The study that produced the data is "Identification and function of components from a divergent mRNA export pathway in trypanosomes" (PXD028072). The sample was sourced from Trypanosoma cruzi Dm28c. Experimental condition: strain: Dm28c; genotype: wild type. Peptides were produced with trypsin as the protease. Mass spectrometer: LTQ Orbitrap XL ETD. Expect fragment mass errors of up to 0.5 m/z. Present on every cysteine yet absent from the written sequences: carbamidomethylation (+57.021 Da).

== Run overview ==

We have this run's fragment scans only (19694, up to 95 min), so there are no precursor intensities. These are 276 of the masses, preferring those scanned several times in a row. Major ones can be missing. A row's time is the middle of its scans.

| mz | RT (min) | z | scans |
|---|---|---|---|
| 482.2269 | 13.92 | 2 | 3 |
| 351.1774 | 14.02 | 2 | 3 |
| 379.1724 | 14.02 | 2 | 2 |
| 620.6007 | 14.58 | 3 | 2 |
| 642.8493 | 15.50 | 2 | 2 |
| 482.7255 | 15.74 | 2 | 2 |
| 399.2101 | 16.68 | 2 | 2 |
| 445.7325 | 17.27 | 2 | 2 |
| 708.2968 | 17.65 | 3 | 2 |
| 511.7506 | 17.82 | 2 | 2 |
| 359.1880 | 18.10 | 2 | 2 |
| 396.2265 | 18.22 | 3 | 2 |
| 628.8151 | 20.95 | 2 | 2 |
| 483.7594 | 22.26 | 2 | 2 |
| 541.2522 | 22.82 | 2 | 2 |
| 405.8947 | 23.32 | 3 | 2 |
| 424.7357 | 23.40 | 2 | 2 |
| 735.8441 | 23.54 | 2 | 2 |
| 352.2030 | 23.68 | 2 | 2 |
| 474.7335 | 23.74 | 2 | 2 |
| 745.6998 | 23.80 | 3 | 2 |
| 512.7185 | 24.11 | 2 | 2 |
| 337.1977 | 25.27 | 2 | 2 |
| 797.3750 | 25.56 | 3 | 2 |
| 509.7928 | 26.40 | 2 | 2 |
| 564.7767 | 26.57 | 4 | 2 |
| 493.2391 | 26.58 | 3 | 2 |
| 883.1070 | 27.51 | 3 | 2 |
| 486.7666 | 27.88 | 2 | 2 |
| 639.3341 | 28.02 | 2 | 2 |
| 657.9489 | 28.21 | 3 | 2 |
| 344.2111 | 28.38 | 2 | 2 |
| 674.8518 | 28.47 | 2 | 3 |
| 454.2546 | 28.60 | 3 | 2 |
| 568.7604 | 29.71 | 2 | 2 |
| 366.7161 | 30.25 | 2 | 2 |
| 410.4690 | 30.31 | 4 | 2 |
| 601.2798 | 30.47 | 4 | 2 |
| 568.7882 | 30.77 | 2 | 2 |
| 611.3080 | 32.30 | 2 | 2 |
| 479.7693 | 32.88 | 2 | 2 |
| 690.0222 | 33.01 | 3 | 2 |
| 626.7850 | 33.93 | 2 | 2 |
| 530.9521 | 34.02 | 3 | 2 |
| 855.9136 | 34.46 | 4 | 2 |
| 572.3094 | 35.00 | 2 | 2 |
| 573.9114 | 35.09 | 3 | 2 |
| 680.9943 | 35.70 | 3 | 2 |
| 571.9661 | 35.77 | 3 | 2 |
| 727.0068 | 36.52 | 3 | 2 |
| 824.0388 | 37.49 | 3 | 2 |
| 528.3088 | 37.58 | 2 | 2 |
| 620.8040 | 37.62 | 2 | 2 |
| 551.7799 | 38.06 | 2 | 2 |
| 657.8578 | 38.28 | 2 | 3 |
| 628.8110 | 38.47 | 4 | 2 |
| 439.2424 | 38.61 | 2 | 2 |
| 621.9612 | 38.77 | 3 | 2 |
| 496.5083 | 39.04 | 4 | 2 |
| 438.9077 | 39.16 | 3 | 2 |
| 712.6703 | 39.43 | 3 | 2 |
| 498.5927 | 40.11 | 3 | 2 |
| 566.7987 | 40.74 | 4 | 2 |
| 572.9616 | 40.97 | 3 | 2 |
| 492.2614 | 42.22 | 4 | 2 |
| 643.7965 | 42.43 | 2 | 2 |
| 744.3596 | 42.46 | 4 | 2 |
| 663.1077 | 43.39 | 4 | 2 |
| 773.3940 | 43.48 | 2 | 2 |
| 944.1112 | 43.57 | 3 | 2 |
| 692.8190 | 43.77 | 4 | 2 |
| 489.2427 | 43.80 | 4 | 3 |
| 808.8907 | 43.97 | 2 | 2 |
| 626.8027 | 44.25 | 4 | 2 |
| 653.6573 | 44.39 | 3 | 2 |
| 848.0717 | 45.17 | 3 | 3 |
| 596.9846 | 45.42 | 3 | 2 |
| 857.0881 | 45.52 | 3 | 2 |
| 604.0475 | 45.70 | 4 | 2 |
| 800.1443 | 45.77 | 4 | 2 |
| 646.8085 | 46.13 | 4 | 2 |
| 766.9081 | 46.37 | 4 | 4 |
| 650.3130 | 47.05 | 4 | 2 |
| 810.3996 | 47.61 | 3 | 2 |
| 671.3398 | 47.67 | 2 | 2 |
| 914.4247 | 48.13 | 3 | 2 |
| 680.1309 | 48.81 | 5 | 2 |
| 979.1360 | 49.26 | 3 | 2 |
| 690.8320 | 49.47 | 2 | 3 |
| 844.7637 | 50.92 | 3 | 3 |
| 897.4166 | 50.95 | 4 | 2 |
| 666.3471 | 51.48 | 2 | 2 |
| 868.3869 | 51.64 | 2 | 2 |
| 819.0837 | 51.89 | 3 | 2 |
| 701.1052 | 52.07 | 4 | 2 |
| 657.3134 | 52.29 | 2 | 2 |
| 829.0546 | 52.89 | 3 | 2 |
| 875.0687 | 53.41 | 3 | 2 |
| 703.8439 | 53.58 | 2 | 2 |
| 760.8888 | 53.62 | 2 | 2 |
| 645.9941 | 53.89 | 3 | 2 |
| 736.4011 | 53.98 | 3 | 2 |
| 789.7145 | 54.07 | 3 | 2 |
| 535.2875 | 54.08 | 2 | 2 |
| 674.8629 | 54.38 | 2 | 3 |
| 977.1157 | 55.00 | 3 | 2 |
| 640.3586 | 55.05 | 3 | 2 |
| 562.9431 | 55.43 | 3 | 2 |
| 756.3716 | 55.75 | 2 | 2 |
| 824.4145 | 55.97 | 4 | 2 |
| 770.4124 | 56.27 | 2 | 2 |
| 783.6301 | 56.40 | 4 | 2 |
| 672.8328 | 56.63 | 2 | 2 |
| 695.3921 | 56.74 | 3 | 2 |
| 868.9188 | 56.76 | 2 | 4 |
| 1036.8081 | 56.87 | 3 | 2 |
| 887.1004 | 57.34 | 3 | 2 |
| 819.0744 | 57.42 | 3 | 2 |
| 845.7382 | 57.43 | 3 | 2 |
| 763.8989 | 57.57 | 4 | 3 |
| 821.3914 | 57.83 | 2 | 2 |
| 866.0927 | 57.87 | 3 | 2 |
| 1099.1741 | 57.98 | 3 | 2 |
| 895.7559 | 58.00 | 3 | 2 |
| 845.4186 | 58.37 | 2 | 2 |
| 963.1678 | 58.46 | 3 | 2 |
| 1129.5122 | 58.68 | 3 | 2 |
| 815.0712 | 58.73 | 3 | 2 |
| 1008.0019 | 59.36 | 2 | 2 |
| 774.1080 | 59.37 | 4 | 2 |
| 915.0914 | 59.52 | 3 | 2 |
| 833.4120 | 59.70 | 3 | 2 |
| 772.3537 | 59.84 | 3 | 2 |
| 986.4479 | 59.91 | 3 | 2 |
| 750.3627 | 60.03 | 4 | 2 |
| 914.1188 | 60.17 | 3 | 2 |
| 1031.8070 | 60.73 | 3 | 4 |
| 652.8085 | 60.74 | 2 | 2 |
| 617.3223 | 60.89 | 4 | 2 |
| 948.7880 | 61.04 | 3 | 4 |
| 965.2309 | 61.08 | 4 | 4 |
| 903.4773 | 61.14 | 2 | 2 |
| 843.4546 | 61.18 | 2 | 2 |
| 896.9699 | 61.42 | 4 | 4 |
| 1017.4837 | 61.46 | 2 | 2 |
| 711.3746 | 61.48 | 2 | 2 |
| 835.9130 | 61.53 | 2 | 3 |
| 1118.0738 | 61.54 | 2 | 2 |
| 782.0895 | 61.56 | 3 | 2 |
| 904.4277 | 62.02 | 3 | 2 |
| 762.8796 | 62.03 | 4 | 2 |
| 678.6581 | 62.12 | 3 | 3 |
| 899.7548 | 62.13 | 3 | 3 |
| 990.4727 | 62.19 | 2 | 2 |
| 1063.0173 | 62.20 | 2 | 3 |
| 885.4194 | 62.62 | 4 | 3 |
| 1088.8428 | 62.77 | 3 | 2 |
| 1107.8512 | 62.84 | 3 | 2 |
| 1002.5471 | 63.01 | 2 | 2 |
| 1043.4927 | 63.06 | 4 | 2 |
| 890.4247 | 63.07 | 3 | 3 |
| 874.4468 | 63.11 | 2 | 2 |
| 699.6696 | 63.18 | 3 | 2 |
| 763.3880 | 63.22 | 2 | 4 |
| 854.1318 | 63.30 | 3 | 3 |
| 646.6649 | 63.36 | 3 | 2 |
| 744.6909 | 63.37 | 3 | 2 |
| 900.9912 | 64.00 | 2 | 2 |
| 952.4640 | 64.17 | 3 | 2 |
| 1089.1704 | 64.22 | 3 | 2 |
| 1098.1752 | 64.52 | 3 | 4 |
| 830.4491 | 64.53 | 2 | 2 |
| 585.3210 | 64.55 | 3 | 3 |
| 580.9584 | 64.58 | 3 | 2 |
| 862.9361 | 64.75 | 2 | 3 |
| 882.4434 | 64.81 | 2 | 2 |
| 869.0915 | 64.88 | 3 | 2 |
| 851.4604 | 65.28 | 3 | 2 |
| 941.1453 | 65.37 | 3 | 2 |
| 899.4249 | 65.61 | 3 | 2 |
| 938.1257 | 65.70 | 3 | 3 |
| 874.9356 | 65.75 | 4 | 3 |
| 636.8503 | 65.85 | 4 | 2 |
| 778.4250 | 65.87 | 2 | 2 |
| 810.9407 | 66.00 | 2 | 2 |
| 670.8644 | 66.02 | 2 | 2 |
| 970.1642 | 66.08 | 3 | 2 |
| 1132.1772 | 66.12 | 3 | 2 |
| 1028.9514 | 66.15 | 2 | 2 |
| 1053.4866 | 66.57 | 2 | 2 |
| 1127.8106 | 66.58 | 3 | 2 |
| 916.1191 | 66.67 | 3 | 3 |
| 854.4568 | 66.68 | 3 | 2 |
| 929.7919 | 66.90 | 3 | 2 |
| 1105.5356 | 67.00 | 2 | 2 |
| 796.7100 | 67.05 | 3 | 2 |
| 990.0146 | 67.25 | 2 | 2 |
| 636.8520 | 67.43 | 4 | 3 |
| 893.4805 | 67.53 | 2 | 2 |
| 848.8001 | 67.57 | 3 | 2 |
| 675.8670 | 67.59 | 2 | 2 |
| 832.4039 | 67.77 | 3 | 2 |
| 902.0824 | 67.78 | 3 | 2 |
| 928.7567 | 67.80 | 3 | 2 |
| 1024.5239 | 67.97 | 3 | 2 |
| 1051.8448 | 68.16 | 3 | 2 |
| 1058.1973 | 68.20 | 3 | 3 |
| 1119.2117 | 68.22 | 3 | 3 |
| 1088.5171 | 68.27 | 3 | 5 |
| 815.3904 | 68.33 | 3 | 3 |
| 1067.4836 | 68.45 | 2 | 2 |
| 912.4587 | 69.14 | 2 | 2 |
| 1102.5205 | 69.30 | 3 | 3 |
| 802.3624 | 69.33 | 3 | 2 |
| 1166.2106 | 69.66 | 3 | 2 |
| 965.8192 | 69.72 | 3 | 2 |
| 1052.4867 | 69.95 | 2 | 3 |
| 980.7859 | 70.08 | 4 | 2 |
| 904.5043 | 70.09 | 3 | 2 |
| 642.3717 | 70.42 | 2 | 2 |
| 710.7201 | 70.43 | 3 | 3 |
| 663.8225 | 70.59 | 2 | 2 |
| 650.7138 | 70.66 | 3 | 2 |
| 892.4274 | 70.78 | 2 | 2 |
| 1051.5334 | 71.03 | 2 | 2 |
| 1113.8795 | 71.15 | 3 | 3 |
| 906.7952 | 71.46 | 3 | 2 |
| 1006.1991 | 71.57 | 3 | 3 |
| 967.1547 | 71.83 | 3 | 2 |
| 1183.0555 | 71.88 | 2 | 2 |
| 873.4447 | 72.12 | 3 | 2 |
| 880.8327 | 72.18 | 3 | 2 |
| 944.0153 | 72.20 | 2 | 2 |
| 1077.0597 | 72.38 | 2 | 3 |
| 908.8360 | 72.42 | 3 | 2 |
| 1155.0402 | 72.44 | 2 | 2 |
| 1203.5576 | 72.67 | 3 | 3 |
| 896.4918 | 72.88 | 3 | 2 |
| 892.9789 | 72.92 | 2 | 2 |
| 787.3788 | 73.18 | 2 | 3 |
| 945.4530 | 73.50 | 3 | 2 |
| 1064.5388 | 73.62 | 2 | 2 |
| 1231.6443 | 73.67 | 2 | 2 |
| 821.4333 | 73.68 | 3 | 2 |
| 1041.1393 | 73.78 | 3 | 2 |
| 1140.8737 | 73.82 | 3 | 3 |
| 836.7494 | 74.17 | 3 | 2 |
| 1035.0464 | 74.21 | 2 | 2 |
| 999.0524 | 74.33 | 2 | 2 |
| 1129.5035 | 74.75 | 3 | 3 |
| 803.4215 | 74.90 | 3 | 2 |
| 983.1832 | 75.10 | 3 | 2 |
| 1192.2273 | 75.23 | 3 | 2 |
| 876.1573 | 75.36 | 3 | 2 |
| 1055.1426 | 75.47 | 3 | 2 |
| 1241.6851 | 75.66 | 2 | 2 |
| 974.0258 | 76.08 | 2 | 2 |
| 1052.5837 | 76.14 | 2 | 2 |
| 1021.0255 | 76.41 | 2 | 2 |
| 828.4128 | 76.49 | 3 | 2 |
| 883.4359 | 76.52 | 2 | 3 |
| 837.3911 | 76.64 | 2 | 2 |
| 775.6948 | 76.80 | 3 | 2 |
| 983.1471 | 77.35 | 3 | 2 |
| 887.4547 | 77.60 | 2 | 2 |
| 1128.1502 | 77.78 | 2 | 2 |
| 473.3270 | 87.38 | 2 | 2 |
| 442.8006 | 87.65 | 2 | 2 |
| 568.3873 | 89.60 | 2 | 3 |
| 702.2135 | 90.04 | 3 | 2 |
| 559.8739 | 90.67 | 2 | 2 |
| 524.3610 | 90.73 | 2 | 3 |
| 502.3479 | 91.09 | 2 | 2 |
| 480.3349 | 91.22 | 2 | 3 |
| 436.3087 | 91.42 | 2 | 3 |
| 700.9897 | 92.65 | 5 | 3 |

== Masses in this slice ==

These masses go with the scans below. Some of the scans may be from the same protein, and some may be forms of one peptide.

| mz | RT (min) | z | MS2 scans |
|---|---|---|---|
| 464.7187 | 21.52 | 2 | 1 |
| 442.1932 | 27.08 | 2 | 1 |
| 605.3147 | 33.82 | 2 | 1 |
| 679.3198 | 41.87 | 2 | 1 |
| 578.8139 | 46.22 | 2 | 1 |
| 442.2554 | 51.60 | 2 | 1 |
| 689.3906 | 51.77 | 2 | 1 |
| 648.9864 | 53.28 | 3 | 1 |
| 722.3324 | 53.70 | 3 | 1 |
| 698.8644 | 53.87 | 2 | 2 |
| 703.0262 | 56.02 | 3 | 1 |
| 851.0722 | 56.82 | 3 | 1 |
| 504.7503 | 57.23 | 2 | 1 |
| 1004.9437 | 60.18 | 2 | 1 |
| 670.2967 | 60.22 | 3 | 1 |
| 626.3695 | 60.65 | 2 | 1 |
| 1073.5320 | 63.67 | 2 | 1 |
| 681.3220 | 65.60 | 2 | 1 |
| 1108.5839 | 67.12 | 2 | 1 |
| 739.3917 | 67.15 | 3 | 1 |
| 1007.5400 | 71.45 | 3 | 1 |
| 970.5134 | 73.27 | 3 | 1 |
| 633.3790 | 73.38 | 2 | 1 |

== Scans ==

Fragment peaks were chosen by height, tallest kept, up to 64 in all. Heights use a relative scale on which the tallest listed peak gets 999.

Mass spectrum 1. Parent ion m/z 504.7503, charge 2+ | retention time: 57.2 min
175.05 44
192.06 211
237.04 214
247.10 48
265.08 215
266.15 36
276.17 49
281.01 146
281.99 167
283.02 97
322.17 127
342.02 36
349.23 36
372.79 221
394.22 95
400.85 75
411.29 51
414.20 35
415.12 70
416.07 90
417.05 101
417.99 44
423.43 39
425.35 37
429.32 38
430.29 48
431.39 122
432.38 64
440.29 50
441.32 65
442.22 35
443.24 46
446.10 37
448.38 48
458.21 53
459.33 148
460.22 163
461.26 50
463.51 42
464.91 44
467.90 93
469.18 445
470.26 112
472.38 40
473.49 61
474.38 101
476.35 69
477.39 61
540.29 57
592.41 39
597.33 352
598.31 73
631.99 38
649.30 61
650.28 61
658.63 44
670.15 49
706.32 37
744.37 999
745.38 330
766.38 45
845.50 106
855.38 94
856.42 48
Identified fragments:
| m/z | ion |
|---|---|
| 175.05 | y1 |
| 237.04 | a2 |
| 247.10 | b2-H2O |
| 265.08 | b2 |
| 322.17 | y2 |
| 372.79 | y5^2+ |
| 394.22 | b3-H2O |
| 469.18 | y3 |
| 470.26 | y3 M+1 |
| 540.29 | b4 |
| 597.33 | y4 |
| 598.31 | y4 M+1 |
| 744.37 | y5 |
| 745.38 | y5 M+1 |
| 845.50 | y6 |
Best hit: YTFQFFR, confident

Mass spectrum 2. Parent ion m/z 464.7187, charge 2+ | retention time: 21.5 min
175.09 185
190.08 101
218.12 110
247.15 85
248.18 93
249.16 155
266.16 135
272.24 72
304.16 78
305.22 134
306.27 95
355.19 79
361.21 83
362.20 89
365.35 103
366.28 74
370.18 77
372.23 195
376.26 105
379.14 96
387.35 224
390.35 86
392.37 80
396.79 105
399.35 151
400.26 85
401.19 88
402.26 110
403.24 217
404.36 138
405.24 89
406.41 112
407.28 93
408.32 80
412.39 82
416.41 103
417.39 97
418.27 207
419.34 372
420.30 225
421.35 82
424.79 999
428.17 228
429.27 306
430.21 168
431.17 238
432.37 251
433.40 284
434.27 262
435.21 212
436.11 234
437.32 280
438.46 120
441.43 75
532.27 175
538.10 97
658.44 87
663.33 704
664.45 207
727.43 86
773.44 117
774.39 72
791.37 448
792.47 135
Identified fragments:
| m/z | ion |
|---|---|
| 175.09 | y1 |
| 248.18 | b2-H2O |
| 249.16 | b2-NH3 |
| 266.16 | b2 |
| 304.16 | y2 |
| 379.14 | b3-H2O |
| 403.24 | y3 |
| 532.27 | y4 |
| 663.33 | y5 |
| 664.45 | y5 M+1 |
| 791.37 | y6 |
| 792.47 | y6 M+1 |
Best hit: HQMEVER, probable

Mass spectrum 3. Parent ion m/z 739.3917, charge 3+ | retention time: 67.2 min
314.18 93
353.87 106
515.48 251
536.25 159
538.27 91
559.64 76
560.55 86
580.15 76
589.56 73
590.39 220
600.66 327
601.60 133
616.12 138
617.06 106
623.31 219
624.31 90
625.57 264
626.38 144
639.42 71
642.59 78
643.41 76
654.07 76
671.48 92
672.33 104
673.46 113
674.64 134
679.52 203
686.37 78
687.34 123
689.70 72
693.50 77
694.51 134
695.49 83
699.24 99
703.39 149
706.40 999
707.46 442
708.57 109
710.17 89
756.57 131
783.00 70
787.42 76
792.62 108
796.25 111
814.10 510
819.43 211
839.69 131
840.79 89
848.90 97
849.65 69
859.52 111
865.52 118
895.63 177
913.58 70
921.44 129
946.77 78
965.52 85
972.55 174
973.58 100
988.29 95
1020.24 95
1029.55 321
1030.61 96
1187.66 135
Identified fragments:
| m/z | ion |
|---|---|
| 314.18 | b3 |
| 353.87 | y6^2+ |
| 515.48 | y9^2+ |
| 538.27 | y4 |
| 590.39 | b5 |
| 679.52 | y12^2+ |
| 687.34 | b6 |
| 706.40 | y6 |
| 707.46 | y6 M+1 |
| 814.10 | y15^2+ |
| 819.43 | y7 |
| 859.52 | b8 |
| 895.63 | y16^2+ or b17-H2O^2+ |
| 972.55 | b9 |
| 973.58 | b9 M+1 |
| 1029.55 | y9 |
| 1030.61 | y9 M+1 |
| 1187.66 | b11 |
Best hit: IAELYPDGISQPLLPAEFSR, confident

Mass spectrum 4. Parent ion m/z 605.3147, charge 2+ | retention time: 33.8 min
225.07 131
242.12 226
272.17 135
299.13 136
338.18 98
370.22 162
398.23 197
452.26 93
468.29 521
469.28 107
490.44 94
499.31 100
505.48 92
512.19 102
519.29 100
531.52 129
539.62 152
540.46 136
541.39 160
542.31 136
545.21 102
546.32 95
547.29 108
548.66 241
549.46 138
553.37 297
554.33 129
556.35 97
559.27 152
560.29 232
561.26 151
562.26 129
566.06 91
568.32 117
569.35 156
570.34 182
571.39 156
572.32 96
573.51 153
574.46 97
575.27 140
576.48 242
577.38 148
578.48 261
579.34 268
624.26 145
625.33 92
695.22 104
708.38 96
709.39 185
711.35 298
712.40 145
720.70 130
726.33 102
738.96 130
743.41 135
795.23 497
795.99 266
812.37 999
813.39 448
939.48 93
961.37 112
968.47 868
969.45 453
Identified fragments:
| m/z | ion |
|---|---|
| 225.07 | b2-NH3 |
| 242.12 | b2 |
| 299.13 | b3 |
| 338.18 | y2 |
| 370.22 | a4 |
| 398.23 | b4 |
| 452.26 | y3 |
| 499.31 | b5 |
| 553.37 | y4 |
| 554.33 | y4 M+1 |
| 568.32 | b6-H2O |
| 624.26 | y5 |
| 711.35 | y6 |
| 712.40 | y6 M+1 |
| 812.37 | y7 |
| 813.39 | y7 M+1 |
| 968.47 | y9 |
| 969.45 | y9 M+1 |
Best hit: IQGVTSATNYR, confident

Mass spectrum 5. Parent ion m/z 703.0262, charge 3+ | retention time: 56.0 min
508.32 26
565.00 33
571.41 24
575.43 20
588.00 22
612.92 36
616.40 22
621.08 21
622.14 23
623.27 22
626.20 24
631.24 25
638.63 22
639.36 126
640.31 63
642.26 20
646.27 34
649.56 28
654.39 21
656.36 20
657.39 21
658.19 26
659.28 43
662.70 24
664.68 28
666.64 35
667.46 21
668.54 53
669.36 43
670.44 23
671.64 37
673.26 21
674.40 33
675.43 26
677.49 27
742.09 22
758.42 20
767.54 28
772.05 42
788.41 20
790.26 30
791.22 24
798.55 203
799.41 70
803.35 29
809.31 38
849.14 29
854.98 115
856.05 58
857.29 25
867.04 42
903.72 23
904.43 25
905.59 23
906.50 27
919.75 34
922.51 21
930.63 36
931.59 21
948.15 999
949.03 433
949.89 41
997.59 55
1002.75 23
Identified fragments:
| m/z | ion |
|---|---|
| 798.55 | y14^2+ or b15-H2O^2+ |
| 854.98 | y15^2+ |
| 948.15 | y17^2+ |
Best hit: LVGELPLDEDKSFVAMDTK, confident

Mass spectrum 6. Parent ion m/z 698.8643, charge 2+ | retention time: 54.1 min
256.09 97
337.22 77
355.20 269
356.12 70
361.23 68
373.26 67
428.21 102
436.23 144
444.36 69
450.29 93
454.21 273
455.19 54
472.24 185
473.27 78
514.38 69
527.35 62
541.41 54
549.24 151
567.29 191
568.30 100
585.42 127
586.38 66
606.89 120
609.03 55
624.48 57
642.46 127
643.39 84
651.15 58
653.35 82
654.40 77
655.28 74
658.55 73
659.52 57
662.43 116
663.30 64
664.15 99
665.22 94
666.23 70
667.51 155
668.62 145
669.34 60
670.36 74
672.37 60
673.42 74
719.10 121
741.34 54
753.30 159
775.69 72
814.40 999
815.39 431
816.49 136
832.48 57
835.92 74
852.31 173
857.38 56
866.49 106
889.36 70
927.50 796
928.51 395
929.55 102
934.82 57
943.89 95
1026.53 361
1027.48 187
Identified fragments: nothing assigned
Best hit: no confident match

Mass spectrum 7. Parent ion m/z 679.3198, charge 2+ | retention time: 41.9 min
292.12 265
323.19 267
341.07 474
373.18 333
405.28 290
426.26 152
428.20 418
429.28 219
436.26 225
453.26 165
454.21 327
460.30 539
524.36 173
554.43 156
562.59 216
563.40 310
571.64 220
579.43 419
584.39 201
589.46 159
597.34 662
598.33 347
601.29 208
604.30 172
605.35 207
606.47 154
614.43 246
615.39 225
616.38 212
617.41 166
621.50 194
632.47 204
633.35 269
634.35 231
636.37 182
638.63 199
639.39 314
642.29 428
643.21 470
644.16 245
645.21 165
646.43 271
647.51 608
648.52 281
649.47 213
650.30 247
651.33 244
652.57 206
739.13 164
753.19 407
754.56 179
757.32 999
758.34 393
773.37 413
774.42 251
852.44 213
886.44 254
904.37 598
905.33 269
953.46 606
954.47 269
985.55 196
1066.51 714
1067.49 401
Identified fragments:
| m/z | ion |
|---|---|
| 323.19 | b3-H2O |
| 341.07 | b3 |
| 373.18 | y3 |
| 426.26 | a4 |
| 436.26 | b4-H2O |
| 454.21 | b4 |
| 460.30 | y4 |
| 597.34 | y5 |
| 598.33 | y5 M+1 |
| 601.29 | b5 |
| 757.32 | y6 |
| 758.34 | y6 M+1 |
| 904.37 | y7 |
| 905.33 | y7 M+1 |
Best hit: (pyro)-QQTLFCHSPTR, confident

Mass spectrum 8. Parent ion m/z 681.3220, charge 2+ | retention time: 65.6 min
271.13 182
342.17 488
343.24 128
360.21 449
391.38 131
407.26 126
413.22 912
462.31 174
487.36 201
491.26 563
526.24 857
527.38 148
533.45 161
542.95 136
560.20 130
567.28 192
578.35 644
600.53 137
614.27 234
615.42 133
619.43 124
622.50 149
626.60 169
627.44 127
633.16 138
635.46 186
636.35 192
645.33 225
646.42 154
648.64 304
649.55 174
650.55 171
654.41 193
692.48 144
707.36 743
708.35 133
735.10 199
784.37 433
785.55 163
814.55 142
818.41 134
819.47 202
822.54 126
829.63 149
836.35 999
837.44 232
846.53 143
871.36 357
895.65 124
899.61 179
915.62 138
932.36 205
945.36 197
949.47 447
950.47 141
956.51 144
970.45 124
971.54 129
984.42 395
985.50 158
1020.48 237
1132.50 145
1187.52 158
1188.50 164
Identified fragments:
| m/z | ion |
|---|---|
| 271.13 | b2 |
| 342.17 | b3 |
| 360.21 | y3 |
| 413.22 | b4 |
| 491.26 | y4 |
| 526.24 | b5 |
| 527.38 | b5 M+1 |
| 578.35 | y5 |
| 707.36 | y6 |
| 708.35 | y6 M+1 |
| 784.37 | b7 |
| 785.55 | b7 M+1 |
| 836.35 | y7 |
| 837.44 | y7 M+1 |
| 871.36 | b8 |
| 949.47 | y8 |
| 950.47 | y8 M+1 |
| 984.42 | b9-H2O |
| 985.50 | b9-H2O M+1 |
| 1020.48 | y9 |
| 1187.52 | b11 |
Best hit: (fo)-EIAALEESMNAR, probable

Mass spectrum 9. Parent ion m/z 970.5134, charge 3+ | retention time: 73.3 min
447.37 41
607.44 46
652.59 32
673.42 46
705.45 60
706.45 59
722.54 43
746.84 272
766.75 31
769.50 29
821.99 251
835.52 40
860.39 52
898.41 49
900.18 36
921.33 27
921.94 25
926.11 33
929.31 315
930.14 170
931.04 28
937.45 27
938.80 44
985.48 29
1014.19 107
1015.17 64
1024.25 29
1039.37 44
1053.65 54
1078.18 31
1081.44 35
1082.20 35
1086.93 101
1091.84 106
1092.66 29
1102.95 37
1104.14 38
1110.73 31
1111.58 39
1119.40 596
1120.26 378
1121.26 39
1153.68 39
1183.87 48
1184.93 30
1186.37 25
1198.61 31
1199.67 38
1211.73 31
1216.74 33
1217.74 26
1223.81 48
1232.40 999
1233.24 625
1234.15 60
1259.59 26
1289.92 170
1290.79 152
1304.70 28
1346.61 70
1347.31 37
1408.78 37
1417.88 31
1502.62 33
Identified fragments:
| m/z | ion |
|---|---|
| 447.37 | b4 |
| 607.44 | y5 |
| 673.42 | b6 |
| 746.84 | y20^3+ |
| 766.75 | y13^2+ |
| 821.99 | y22^3+ |
| 929.31 | y16^2+ |
| 1014.19 | y18^2+ |
| 1053.65 | b10 |
| 1119.40 | y20^2+ |
| 1183.87 | y21^2+ |
| 1216.74 | b22^2+ |
| 1232.40 | y22^2+ |
| 1289.92 | y23^2+ |
Best hit: AFLDPEPLGIPLDDLPIDKNEEFLAK, probable

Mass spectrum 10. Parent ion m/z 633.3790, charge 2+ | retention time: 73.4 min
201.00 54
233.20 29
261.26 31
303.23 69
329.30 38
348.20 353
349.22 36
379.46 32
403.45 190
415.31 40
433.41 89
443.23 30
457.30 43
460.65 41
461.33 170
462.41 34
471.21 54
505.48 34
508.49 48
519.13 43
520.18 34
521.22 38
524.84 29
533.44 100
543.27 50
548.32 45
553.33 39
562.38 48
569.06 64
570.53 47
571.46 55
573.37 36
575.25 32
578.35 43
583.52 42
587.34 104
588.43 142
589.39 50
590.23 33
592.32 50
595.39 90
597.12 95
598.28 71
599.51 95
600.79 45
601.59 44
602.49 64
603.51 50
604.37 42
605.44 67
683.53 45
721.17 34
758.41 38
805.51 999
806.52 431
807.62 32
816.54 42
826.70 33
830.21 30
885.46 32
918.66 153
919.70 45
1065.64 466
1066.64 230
Identified fragments:
| m/z | ion |
|---|---|
| 348.20 | b3 |
| 403.45 | y7^2+ |
| 433.41 | a4 |
| 443.23 | b4-H2O |
| 461.33 | b4 |
| 462.41 | b4 M+1 |
| 533.44 | y9^2+ |
| 578.35 | y5-NH3 |
| 595.39 | y5 |
| 758.41 | b7 |
| 805.51 | y7 |
| 806.52 | y7 M+1 |
| 918.66 | y8 |
| 919.70 | y8 M+1 |
| 1065.64 | y9 |
| 1066.64 | y9 M+1 |
Best hit: SIFLPLSTFLK, possible; or SLFLPLSTFLK, possible

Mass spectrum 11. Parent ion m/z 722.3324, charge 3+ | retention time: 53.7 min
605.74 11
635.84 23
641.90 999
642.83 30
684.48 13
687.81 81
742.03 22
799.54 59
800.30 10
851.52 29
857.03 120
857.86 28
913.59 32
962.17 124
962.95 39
Identified fragments:
| m/z | ion |
|---|---|
| 641.90 | y16^3+ |
| 742.03 | y12^2+ |
| 799.54 | y13^2+ |
| 857.03 | y14^2+ |
| 913.59 | y15^2+ |
| 962.17 | y16^2+ |
Best hit: ELPLDDDSDFVAMEQERR, probable

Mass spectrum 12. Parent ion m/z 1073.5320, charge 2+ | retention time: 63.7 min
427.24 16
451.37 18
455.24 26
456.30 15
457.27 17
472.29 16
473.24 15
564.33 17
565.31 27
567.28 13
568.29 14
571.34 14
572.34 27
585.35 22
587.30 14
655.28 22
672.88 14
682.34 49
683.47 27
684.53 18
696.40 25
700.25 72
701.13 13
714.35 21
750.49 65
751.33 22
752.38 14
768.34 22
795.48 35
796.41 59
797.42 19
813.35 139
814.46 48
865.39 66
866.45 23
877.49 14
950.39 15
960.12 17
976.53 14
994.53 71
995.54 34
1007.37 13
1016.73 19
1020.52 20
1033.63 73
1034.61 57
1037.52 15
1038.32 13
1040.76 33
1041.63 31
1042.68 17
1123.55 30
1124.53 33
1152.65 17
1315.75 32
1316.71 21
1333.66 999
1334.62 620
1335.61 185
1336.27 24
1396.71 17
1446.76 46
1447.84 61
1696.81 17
Identified fragments:
| m/z | ion |
|---|---|
| 572.34 | b5 |
| 682.34 | b6-H2O |
| 700.25 | b6 |
| 701.13 | b6 M+1 |
| 750.49 | y6 |
| 751.33 | y6 M+1 |
| 795.48 | b7-H2O |
| 796.41 | b7-NH3 |
| 797.42 | b7-NH3 M+1 |
| 813.35 | b7 |
| 814.46 | b7 M+1 |
| 865.39 | y7 |
| 866.45 | y7 M+1 |
| 994.53 | y8 |
| 1123.55 | y9 |
| 1124.53 | a10 |
| 1315.75 | y11-H2O |
| 1333.66 | y11 |
| 1334.62 | y11 M+1 |
| 1446.76 | y12 |
Best hit: VEIDDQIPLEEDGELYIR, confident

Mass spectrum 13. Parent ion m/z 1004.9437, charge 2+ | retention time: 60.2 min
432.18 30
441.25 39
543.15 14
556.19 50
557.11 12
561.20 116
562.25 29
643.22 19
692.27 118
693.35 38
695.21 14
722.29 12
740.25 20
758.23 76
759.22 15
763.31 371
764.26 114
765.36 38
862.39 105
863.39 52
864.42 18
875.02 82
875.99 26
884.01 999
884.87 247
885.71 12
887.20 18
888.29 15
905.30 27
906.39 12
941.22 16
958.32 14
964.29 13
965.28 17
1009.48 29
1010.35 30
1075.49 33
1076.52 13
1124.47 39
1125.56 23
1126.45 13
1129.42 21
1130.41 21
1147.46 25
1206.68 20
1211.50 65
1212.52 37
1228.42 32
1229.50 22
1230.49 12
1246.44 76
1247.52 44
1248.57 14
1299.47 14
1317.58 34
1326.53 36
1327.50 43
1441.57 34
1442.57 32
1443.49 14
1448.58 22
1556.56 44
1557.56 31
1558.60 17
Identified fragments:
| m/z | ion |
|---|---|
| 432.18 | y3 |
| 561.20 | y4 |
| 562.25 | y4 M+1 |
| 692.27 | y5 |
| 693.35 | y5 M+1 |
| 763.31 | y6 |
| 764.26 | y6 M+1 |
| 862.39 | y7 |
| 863.39 | y7 M+1 |
| 875.02 | y15-H2O^2+ |
| 884.01 | y15^2+ |
| 1009.48 | y8 |
| 1124.47 | y9 |
| 1125.56 | y9 M+1 |
| 1129.42 | b10-H2O |
| 1130.41 | b10-NH3 |
| 1147.46 | b10 |
| 1211.50 | y10 |
| 1212.52 | y10 M+1 |
| 1228.42 | b11-H2O |
| 1246.44 | b11 |
| 1247.52 | b11 M+1 |
| 1317.58 | b12 |
| 1326.53 | y11 |
| 1441.57 | y12 |
| 1442.57 | y12 M+1 |
| 1448.58 | b13 |
| 1556.56 | y13 |
| 1557.56 | y13 M+1 |
Best hit: ELPLDDDSDFVAMEQER, confident

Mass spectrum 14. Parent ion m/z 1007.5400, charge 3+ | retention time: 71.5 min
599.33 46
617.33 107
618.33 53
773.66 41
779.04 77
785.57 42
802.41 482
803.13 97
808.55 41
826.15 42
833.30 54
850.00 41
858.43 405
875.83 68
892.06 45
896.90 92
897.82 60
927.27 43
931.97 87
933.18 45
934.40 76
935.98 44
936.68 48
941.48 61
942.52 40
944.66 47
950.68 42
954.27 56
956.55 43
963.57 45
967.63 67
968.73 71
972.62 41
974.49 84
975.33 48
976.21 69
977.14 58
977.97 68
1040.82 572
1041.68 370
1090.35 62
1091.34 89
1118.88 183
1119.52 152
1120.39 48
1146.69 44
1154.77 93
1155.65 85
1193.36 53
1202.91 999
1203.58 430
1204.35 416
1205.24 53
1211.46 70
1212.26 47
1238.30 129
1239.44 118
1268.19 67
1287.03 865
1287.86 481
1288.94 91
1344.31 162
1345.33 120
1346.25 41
Identified fragments:
| m/z | ion |
|---|---|
| 599.33 | b6-H2O |
| 617.33 | b6 |
| 618.33 | b6 M+1 |
| 779.04 | y14^2+ |
| 802.41 | y23^3+ |
| 858.43 | y25^3+ |
| 892.06 | y16^2+ |
| 896.90 | y26^3+ |
| 941.48 | b10 |
| 942.52 | b10 M+1 |
| 956.55 | y9-H2O |
| 974.49 | y9 |
| 975.33 | y9 M+1 |
| 1040.82 | y19^2+ |
| 1118.88 | y21^2+ |
| 1202.91 | y23^2+ |
| 1238.30 | y24^2+ |
| 1287.03 | y25^2+ |
| 1344.31 | y26^2+ |
Best hit: GYLDPAPAGVPLSLLPVDRDAPFQALEAK, probable

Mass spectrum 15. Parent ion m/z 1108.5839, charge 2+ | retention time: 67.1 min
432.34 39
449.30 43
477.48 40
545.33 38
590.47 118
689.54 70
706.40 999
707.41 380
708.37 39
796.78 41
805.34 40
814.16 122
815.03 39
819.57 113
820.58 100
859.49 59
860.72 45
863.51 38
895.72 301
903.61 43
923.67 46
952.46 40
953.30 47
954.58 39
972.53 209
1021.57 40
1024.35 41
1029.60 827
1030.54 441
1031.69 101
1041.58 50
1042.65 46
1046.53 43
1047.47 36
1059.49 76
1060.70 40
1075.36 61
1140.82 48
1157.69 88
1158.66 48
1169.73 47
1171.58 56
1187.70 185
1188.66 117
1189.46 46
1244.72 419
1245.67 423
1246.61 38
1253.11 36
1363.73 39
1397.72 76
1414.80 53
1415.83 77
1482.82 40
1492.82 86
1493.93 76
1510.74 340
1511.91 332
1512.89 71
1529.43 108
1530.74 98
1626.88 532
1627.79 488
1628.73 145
Same neutral mass as scan 3, in a different charge state and at about the same time. The peaks in common include scan 3's b5, b8, b9, b11, y6, y7, y9 and y15^2+.
Identified fragments:
| m/z | ion |
|---|---|
| 590.47 | b5 |
| 706.40 | y6 |
| 707.41 | y6 M+1 |
| 814.16 | y15^2+ |
| 819.57 | y7 |
| 859.49 | b8 |
| 895.72 | y16^2+ |
| 954.58 | b9-H2O |
| 972.53 | b9 |
| 1029.60 | y9 |
| 1030.54 | y9 M+1 |
| 1041.58 | b10-H2O |
| 1059.49 | b10 |
| 1157.69 | y10 |
| 1158.66 | y10 M+1 |
| 1169.73 | b11-H2O |
| 1187.70 | b11 |
| 1188.66 | b11 M+1 |
| 1244.72 | y11 |
| 1414.80 | y13 |
| 1482.82 | a14 |
| 1492.82 | b14-H2O |
| 1510.74 | b14 |
| 1511.91 | b14 M+1 |
| 1626.88 | y15 |
| 1627.79 | y15 M+1 |
Best hit: IAELYPDGISQPLLPAEFSR, confident

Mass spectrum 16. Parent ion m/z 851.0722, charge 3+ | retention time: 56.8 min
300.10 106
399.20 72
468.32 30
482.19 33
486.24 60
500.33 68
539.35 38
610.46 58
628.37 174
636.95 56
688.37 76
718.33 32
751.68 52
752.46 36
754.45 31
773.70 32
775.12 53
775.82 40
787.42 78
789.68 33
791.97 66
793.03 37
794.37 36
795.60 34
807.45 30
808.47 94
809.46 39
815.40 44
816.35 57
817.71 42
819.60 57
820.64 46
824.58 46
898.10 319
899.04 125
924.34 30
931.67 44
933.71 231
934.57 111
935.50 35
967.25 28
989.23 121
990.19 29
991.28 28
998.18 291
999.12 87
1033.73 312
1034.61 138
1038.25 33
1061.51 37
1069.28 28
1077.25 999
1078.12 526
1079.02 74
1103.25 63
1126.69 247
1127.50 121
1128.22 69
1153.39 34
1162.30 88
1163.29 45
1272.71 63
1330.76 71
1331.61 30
Identified fragments:
| m/z | ion |
|---|---|
| 300.10 | b3 |
| 399.20 | b4 |
| 468.32 | b5-H2O |
| 486.24 | b5 |
| 539.35 | b6-H2O |
| 754.45 | y6 |
| 791.97 | y13^2+ |
| 808.47 | y22^3+ |
| 898.10 | y15^2+ |
| 933.71 | y16^2+ |
| 998.18 | y17^2+ |
| 1033.73 | y18^2+ |
| 1077.25 | y19^2+ |
| 1126.69 | y20^2+ |
| 1162.30 | y21^2+ |
Best hit: (ac)-SVAVSAEAPDSDKVFHDTVFMEK, confident

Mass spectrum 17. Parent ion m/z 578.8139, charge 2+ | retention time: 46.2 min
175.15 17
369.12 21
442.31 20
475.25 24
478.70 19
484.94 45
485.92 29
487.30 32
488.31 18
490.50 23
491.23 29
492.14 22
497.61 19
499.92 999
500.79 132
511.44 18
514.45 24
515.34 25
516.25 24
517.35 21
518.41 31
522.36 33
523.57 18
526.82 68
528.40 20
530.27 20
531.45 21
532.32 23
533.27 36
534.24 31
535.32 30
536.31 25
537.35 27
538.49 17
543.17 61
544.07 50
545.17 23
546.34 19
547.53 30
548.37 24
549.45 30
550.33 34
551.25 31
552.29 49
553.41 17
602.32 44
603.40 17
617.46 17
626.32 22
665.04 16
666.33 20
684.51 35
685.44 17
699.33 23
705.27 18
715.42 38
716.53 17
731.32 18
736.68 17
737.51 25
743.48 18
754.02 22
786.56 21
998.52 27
Identified fragments:
| m/z | ion |
|---|---|
| 487.30 | y4 |
| 499.92 | y9^2+ |
| 537.35 | b6-H2O |
| 602.32 | y5 |
| 603.40 | y5 M+1 |
| 715.42 | y6 |
| 716.53 | y6 M+1 |
| 786.56 | y7 |
| 998.52 | y9 |
Best hit: ASPDALDLVQK, probable

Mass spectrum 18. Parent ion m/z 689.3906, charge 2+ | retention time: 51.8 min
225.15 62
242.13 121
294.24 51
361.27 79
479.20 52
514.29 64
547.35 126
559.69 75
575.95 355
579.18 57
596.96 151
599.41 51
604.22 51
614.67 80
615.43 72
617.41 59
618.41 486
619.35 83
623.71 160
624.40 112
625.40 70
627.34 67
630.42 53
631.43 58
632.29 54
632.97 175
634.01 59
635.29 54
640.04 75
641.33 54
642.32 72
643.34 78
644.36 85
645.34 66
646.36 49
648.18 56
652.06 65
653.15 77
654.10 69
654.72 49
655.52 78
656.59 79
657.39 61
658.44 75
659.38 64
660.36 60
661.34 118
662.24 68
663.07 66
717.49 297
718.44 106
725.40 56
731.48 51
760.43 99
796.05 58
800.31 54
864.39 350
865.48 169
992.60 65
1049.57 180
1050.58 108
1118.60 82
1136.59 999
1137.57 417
Identified fragments:
| m/z | ion |
|---|---|
| 225.15 | b2-NH3 |
| 242.13 | b2 |
| 361.27 | y3 |
| 514.29 | b5 |
| 547.35 | y5 |
| 618.41 | y6 |
| 619.35 | y6 M+1 |
| 632.97 | y12^2+ |
| 643.34 | b6-H2O |
| 644.36 | b6-NH3 |
| 661.34 | b6 |
| 717.49 | y7 |
| 718.44 | y7 M+1 |
| 760.43 | b7 |
| 864.39 | y8 |
| 865.48 | y8 M+1 |
| 992.60 | y9 |
| 1049.57 | y10 |
| 1050.58 | y10 M+1 |
| 1118.60 | y11-H2O |
| 1136.59 | y11 |
| 1137.57 | y11 M+1 |
Best hit: IQSGQFVASVLTK, confident

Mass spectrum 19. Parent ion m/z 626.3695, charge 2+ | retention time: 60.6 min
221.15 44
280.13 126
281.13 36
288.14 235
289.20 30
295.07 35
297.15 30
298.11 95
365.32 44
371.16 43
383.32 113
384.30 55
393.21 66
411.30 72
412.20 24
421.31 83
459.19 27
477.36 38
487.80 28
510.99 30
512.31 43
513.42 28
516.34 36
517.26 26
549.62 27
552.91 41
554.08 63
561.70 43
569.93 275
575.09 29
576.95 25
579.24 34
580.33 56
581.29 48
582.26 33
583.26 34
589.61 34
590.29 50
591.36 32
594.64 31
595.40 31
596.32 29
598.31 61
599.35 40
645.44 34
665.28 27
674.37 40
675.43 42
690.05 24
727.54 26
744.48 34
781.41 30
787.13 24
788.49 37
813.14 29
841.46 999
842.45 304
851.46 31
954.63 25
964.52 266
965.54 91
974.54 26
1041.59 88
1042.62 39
Identified fragments:
| m/z | ion |
|---|---|
| 280.13 | b3-H2O |
| 288.14 | y2 |
| 298.11 | b3 |
| 383.32 | a4 |
| 393.21 | b4-H2O |
| 411.30 | b4 |
| 412.20 | b4 M+1 |
| 421.31 | y7^2+ |
| 516.34 | y4 |
| 569.93 | y10^2+ |
| 744.48 | y6 |
| 841.46 | y7 |
| 842.45 | y7 M+1 |
| 954.63 | y8 |
| 964.52 | b9 |
| 965.54 | b9 M+1 |
| 1041.59 | y9 |
| 1042.62 | y9 M+1 |
Best hit: IPSIPVEIDIR, confident

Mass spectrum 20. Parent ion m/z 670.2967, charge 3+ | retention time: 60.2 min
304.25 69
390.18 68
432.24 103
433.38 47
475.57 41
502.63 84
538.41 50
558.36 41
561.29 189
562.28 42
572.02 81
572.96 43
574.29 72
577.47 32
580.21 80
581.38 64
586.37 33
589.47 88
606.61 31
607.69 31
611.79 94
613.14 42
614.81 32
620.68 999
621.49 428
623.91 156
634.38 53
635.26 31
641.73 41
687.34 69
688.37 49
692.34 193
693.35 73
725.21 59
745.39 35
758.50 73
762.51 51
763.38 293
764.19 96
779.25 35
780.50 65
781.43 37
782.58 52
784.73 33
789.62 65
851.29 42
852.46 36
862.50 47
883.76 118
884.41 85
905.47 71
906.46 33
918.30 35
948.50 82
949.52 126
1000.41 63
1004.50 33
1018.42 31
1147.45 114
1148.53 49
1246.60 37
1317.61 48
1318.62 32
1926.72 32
The same neutral mass as scan 13, at another charge and at about the same time. The peaks in common include that scan's b11, b12, y3, y4, y5, y6, y7 and y15^2+.
Identified fragments:
| m/z | ion |
|---|---|
| 304.25 | y2 |
| 432.24 | y3 |
| 561.29 | y4 |
| 562.28 | y4 M+1 |
| 574.29 | b10^2+ |
| 614.81 | b11-H2O^2+ |
| 623.91 | b11^2+ |
| 692.34 | y5 |
| 693.35 | y5 M+1 |
| 745.39 | y6-H2O |
| 763.38 | y6 |
| 764.19 | y6 M+1 |
| 862.50 | y7 |
| 883.76 | y15^2+ |
| 1000.41 | b9 |
| 1147.45 | b10 |
| 1148.53 | b10 M+1 |
| 1246.60 | b11 |
| 1317.61 | b12 |
| 1318.62 | b12 M+1 |
Best hit: ELPLDDDSDFVAMEQER, confident

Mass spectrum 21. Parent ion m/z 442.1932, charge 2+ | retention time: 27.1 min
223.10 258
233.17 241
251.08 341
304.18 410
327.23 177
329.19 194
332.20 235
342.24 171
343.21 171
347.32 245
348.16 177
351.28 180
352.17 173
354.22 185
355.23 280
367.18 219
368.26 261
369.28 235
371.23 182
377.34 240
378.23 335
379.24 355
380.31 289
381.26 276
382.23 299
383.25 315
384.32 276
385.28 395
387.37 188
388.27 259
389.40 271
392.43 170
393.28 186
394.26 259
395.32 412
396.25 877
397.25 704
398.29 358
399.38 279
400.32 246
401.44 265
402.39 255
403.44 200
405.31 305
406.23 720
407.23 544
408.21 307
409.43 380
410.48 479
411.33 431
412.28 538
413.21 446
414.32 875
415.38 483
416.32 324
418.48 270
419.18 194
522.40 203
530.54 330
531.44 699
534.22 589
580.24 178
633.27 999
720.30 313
Identified fragments:
| m/z | ion |
|---|---|
| 223.10 | a2 |
| 233.17 | b2-H2O |
| 251.08 | b2 |
| 304.18 | y2 |
| 332.20 | b3-H2O |
| 419.18 | y3 |
| 534.22 | y4 |
| 580.24 | b5 |
| 633.27 | y5 |
| 720.30 | y6 |
Best hit: YSVDDER, probable

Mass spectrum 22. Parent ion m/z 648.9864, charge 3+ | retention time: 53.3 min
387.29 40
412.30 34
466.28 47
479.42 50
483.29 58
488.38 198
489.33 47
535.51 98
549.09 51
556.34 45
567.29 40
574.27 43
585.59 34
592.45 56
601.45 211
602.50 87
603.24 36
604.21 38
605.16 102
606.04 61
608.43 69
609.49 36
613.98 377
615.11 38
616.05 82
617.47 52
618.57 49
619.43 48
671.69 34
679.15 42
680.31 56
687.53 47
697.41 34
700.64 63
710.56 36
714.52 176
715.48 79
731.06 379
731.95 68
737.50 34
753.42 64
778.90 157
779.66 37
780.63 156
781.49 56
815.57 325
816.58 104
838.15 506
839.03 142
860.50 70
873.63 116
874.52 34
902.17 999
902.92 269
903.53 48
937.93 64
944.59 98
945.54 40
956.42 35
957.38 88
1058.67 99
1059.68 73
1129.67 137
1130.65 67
Identified fragments:
| m/z | ion |
|---|---|
| 556.34 | y5-H2O |
| 574.27 | y5 |
| 616.05 | y10^2+ |
| 680.31 | y11^2+ |
| 687.53 | y6 |
| 697.41 | b8-H2O |
| 731.06 | y12^2+ |
| 780.63 | y13^2+ |
| 838.15 | y14^2+ |
| 873.63 | y15^2+ or y7 |
| 902.17 | y16^2+ |
Best hit: AAGADVTEGHYWLDLAQK, confident

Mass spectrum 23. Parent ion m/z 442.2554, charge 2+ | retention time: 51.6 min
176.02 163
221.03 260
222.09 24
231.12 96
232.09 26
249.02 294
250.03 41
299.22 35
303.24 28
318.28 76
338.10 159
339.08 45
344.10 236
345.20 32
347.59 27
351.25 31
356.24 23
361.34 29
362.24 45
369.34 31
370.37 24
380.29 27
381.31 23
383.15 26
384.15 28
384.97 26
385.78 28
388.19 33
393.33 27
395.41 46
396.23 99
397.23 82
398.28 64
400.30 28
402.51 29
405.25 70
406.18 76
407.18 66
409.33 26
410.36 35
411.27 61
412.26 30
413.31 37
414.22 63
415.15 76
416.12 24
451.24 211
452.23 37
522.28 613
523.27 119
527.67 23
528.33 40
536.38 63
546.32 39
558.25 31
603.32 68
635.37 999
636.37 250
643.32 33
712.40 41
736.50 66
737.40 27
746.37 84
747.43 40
Identified fragments:
| m/z | ion |
|---|---|
| 221.03 | a2 |
| 231.12 | b2-H2O |
| 249.02 | b2 |
| 338.10 | y2 |
| 344.10 | b3-H2O |
| 362.24 | b3 |
| 451.24 | y3 |
| 452.23 | y3 M+1 |
| 522.28 | y4 |
| 523.27 | y4 M+1 |
| 528.33 | b5-H2O |
| 546.32 | b5 |
| 635.37 | y5 |
| 636.37 | y5 M+1 |
| 736.50 | y6 |
| 737.40 | y6 M+1 |
Best hit: FTIALYR, confident

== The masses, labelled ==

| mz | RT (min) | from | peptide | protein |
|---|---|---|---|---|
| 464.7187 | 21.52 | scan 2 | HQMEVER | a variant or close relative of Calpain catalytic domain-containing protein (A0A7J6YAA1) |
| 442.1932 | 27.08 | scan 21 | YSVDDER | Calpain catalytic domain-containing protein (A0A7J6YAA1) |
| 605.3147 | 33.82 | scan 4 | IQGVTSATNYR | a variant or close relative of Calpain catalytic domain-containing protein (A0A7J6YAA1) |
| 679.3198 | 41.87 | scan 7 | (pyro)-QQTLFCHSPTR | a variant or close relative of Calpain catalytic domain-containing protein (A0A7J6YAA1) |
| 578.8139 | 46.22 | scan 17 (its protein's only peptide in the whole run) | ASPDALDLVQK | Mitogen-activated protein kinase (V5B9Y9) (rests on one peptide) |
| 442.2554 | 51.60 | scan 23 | FTIALYR | Calpain catalytic domain-containing protein (A0A7J6YAA1) |
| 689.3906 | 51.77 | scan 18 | IQSGQFVASVLTK | Calpain catalytic domain-containing protein (A0A7J6YAA1) |
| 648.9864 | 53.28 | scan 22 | AAGADVTEGHYWLDLAQK | Calpain catalytic domain-containing protein (A0A7J6YAA1) |
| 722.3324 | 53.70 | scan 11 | ELPLDDDSDFVAMEQERR | Calpain catalytic domain-containing protein (A0A7J6YAA1) |
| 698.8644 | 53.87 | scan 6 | no label | - |
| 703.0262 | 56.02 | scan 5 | LVGELPLDEDKSFVAMDTK | Calpain catalytic domain-containing protein (A0A7J6YAA1) |
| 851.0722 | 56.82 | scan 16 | (ac)-SVAVSAEAPDSDKVFHDTVFMEK | a variant or close relative of Calpain catalytic domain-containing protein (A0A7J6YAA1) |
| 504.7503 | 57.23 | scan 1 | YTFQFFR | Calpain catalytic domain-containing protein (A0A7J6YAA1) |
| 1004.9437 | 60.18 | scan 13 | ELPLDDDSDFVAMEQER | Calpain catalytic domain-containing protein (A0A7J6YAA1) |
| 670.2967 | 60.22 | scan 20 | ELPLDDDSDFVAMEQER | Calpain catalytic domain-containing protein (A0A7J6YAA1) |
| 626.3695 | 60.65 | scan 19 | IPSIPVEIDIR | Calpain catalytic domain-containing protein (A0A7J6YAA1) |
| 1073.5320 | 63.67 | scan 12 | VEIDDQIPLEEDGELYIR | Calpain catalytic domain-containing protein (A0A7J6YAA1) |
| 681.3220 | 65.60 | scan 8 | (fo)-EIAALEESMNAR | Calpain catalytic domain-containing protein (A0A7J6YAA1) |
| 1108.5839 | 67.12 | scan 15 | IAELYPDGISQPLLPAEFSR | Calpain catalytic domain-containing protein (A0A7J6YAA1) |
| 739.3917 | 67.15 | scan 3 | IAELYPDGISQPLLPAEFSR | Calpain catalytic domain-containing protein (A0A7J6YAA1) |
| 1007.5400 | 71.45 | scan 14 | GYLDPAPAGVPLSLLPVDRDAPFQALEAK | Calpain catalytic domain-containing protein (A0A7J6YAA1) |
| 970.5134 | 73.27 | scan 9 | AFLDPEPLGIPLDDLPIDKNEEFLAK | a variant or close relative of Calpain catalytic domain-containing protein (A0A7J6YAA1) |
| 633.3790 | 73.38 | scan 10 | SIFLPLSTFLK (I or L uncertain) | Calpain catalytic domain-containing protein (A0A7J6YAA1) |

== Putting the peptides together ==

- Scans 1, 2, 3, 4, 5, 7, 8, 9, 10, 11, 12, 13, 14, 15, 16, 18, 19, 20, 21, 22 and 23: 19 peptides of Calpain catalytic domain-containing protein (ECC02_003625, A0A7J6YAA1) or of its close relatives.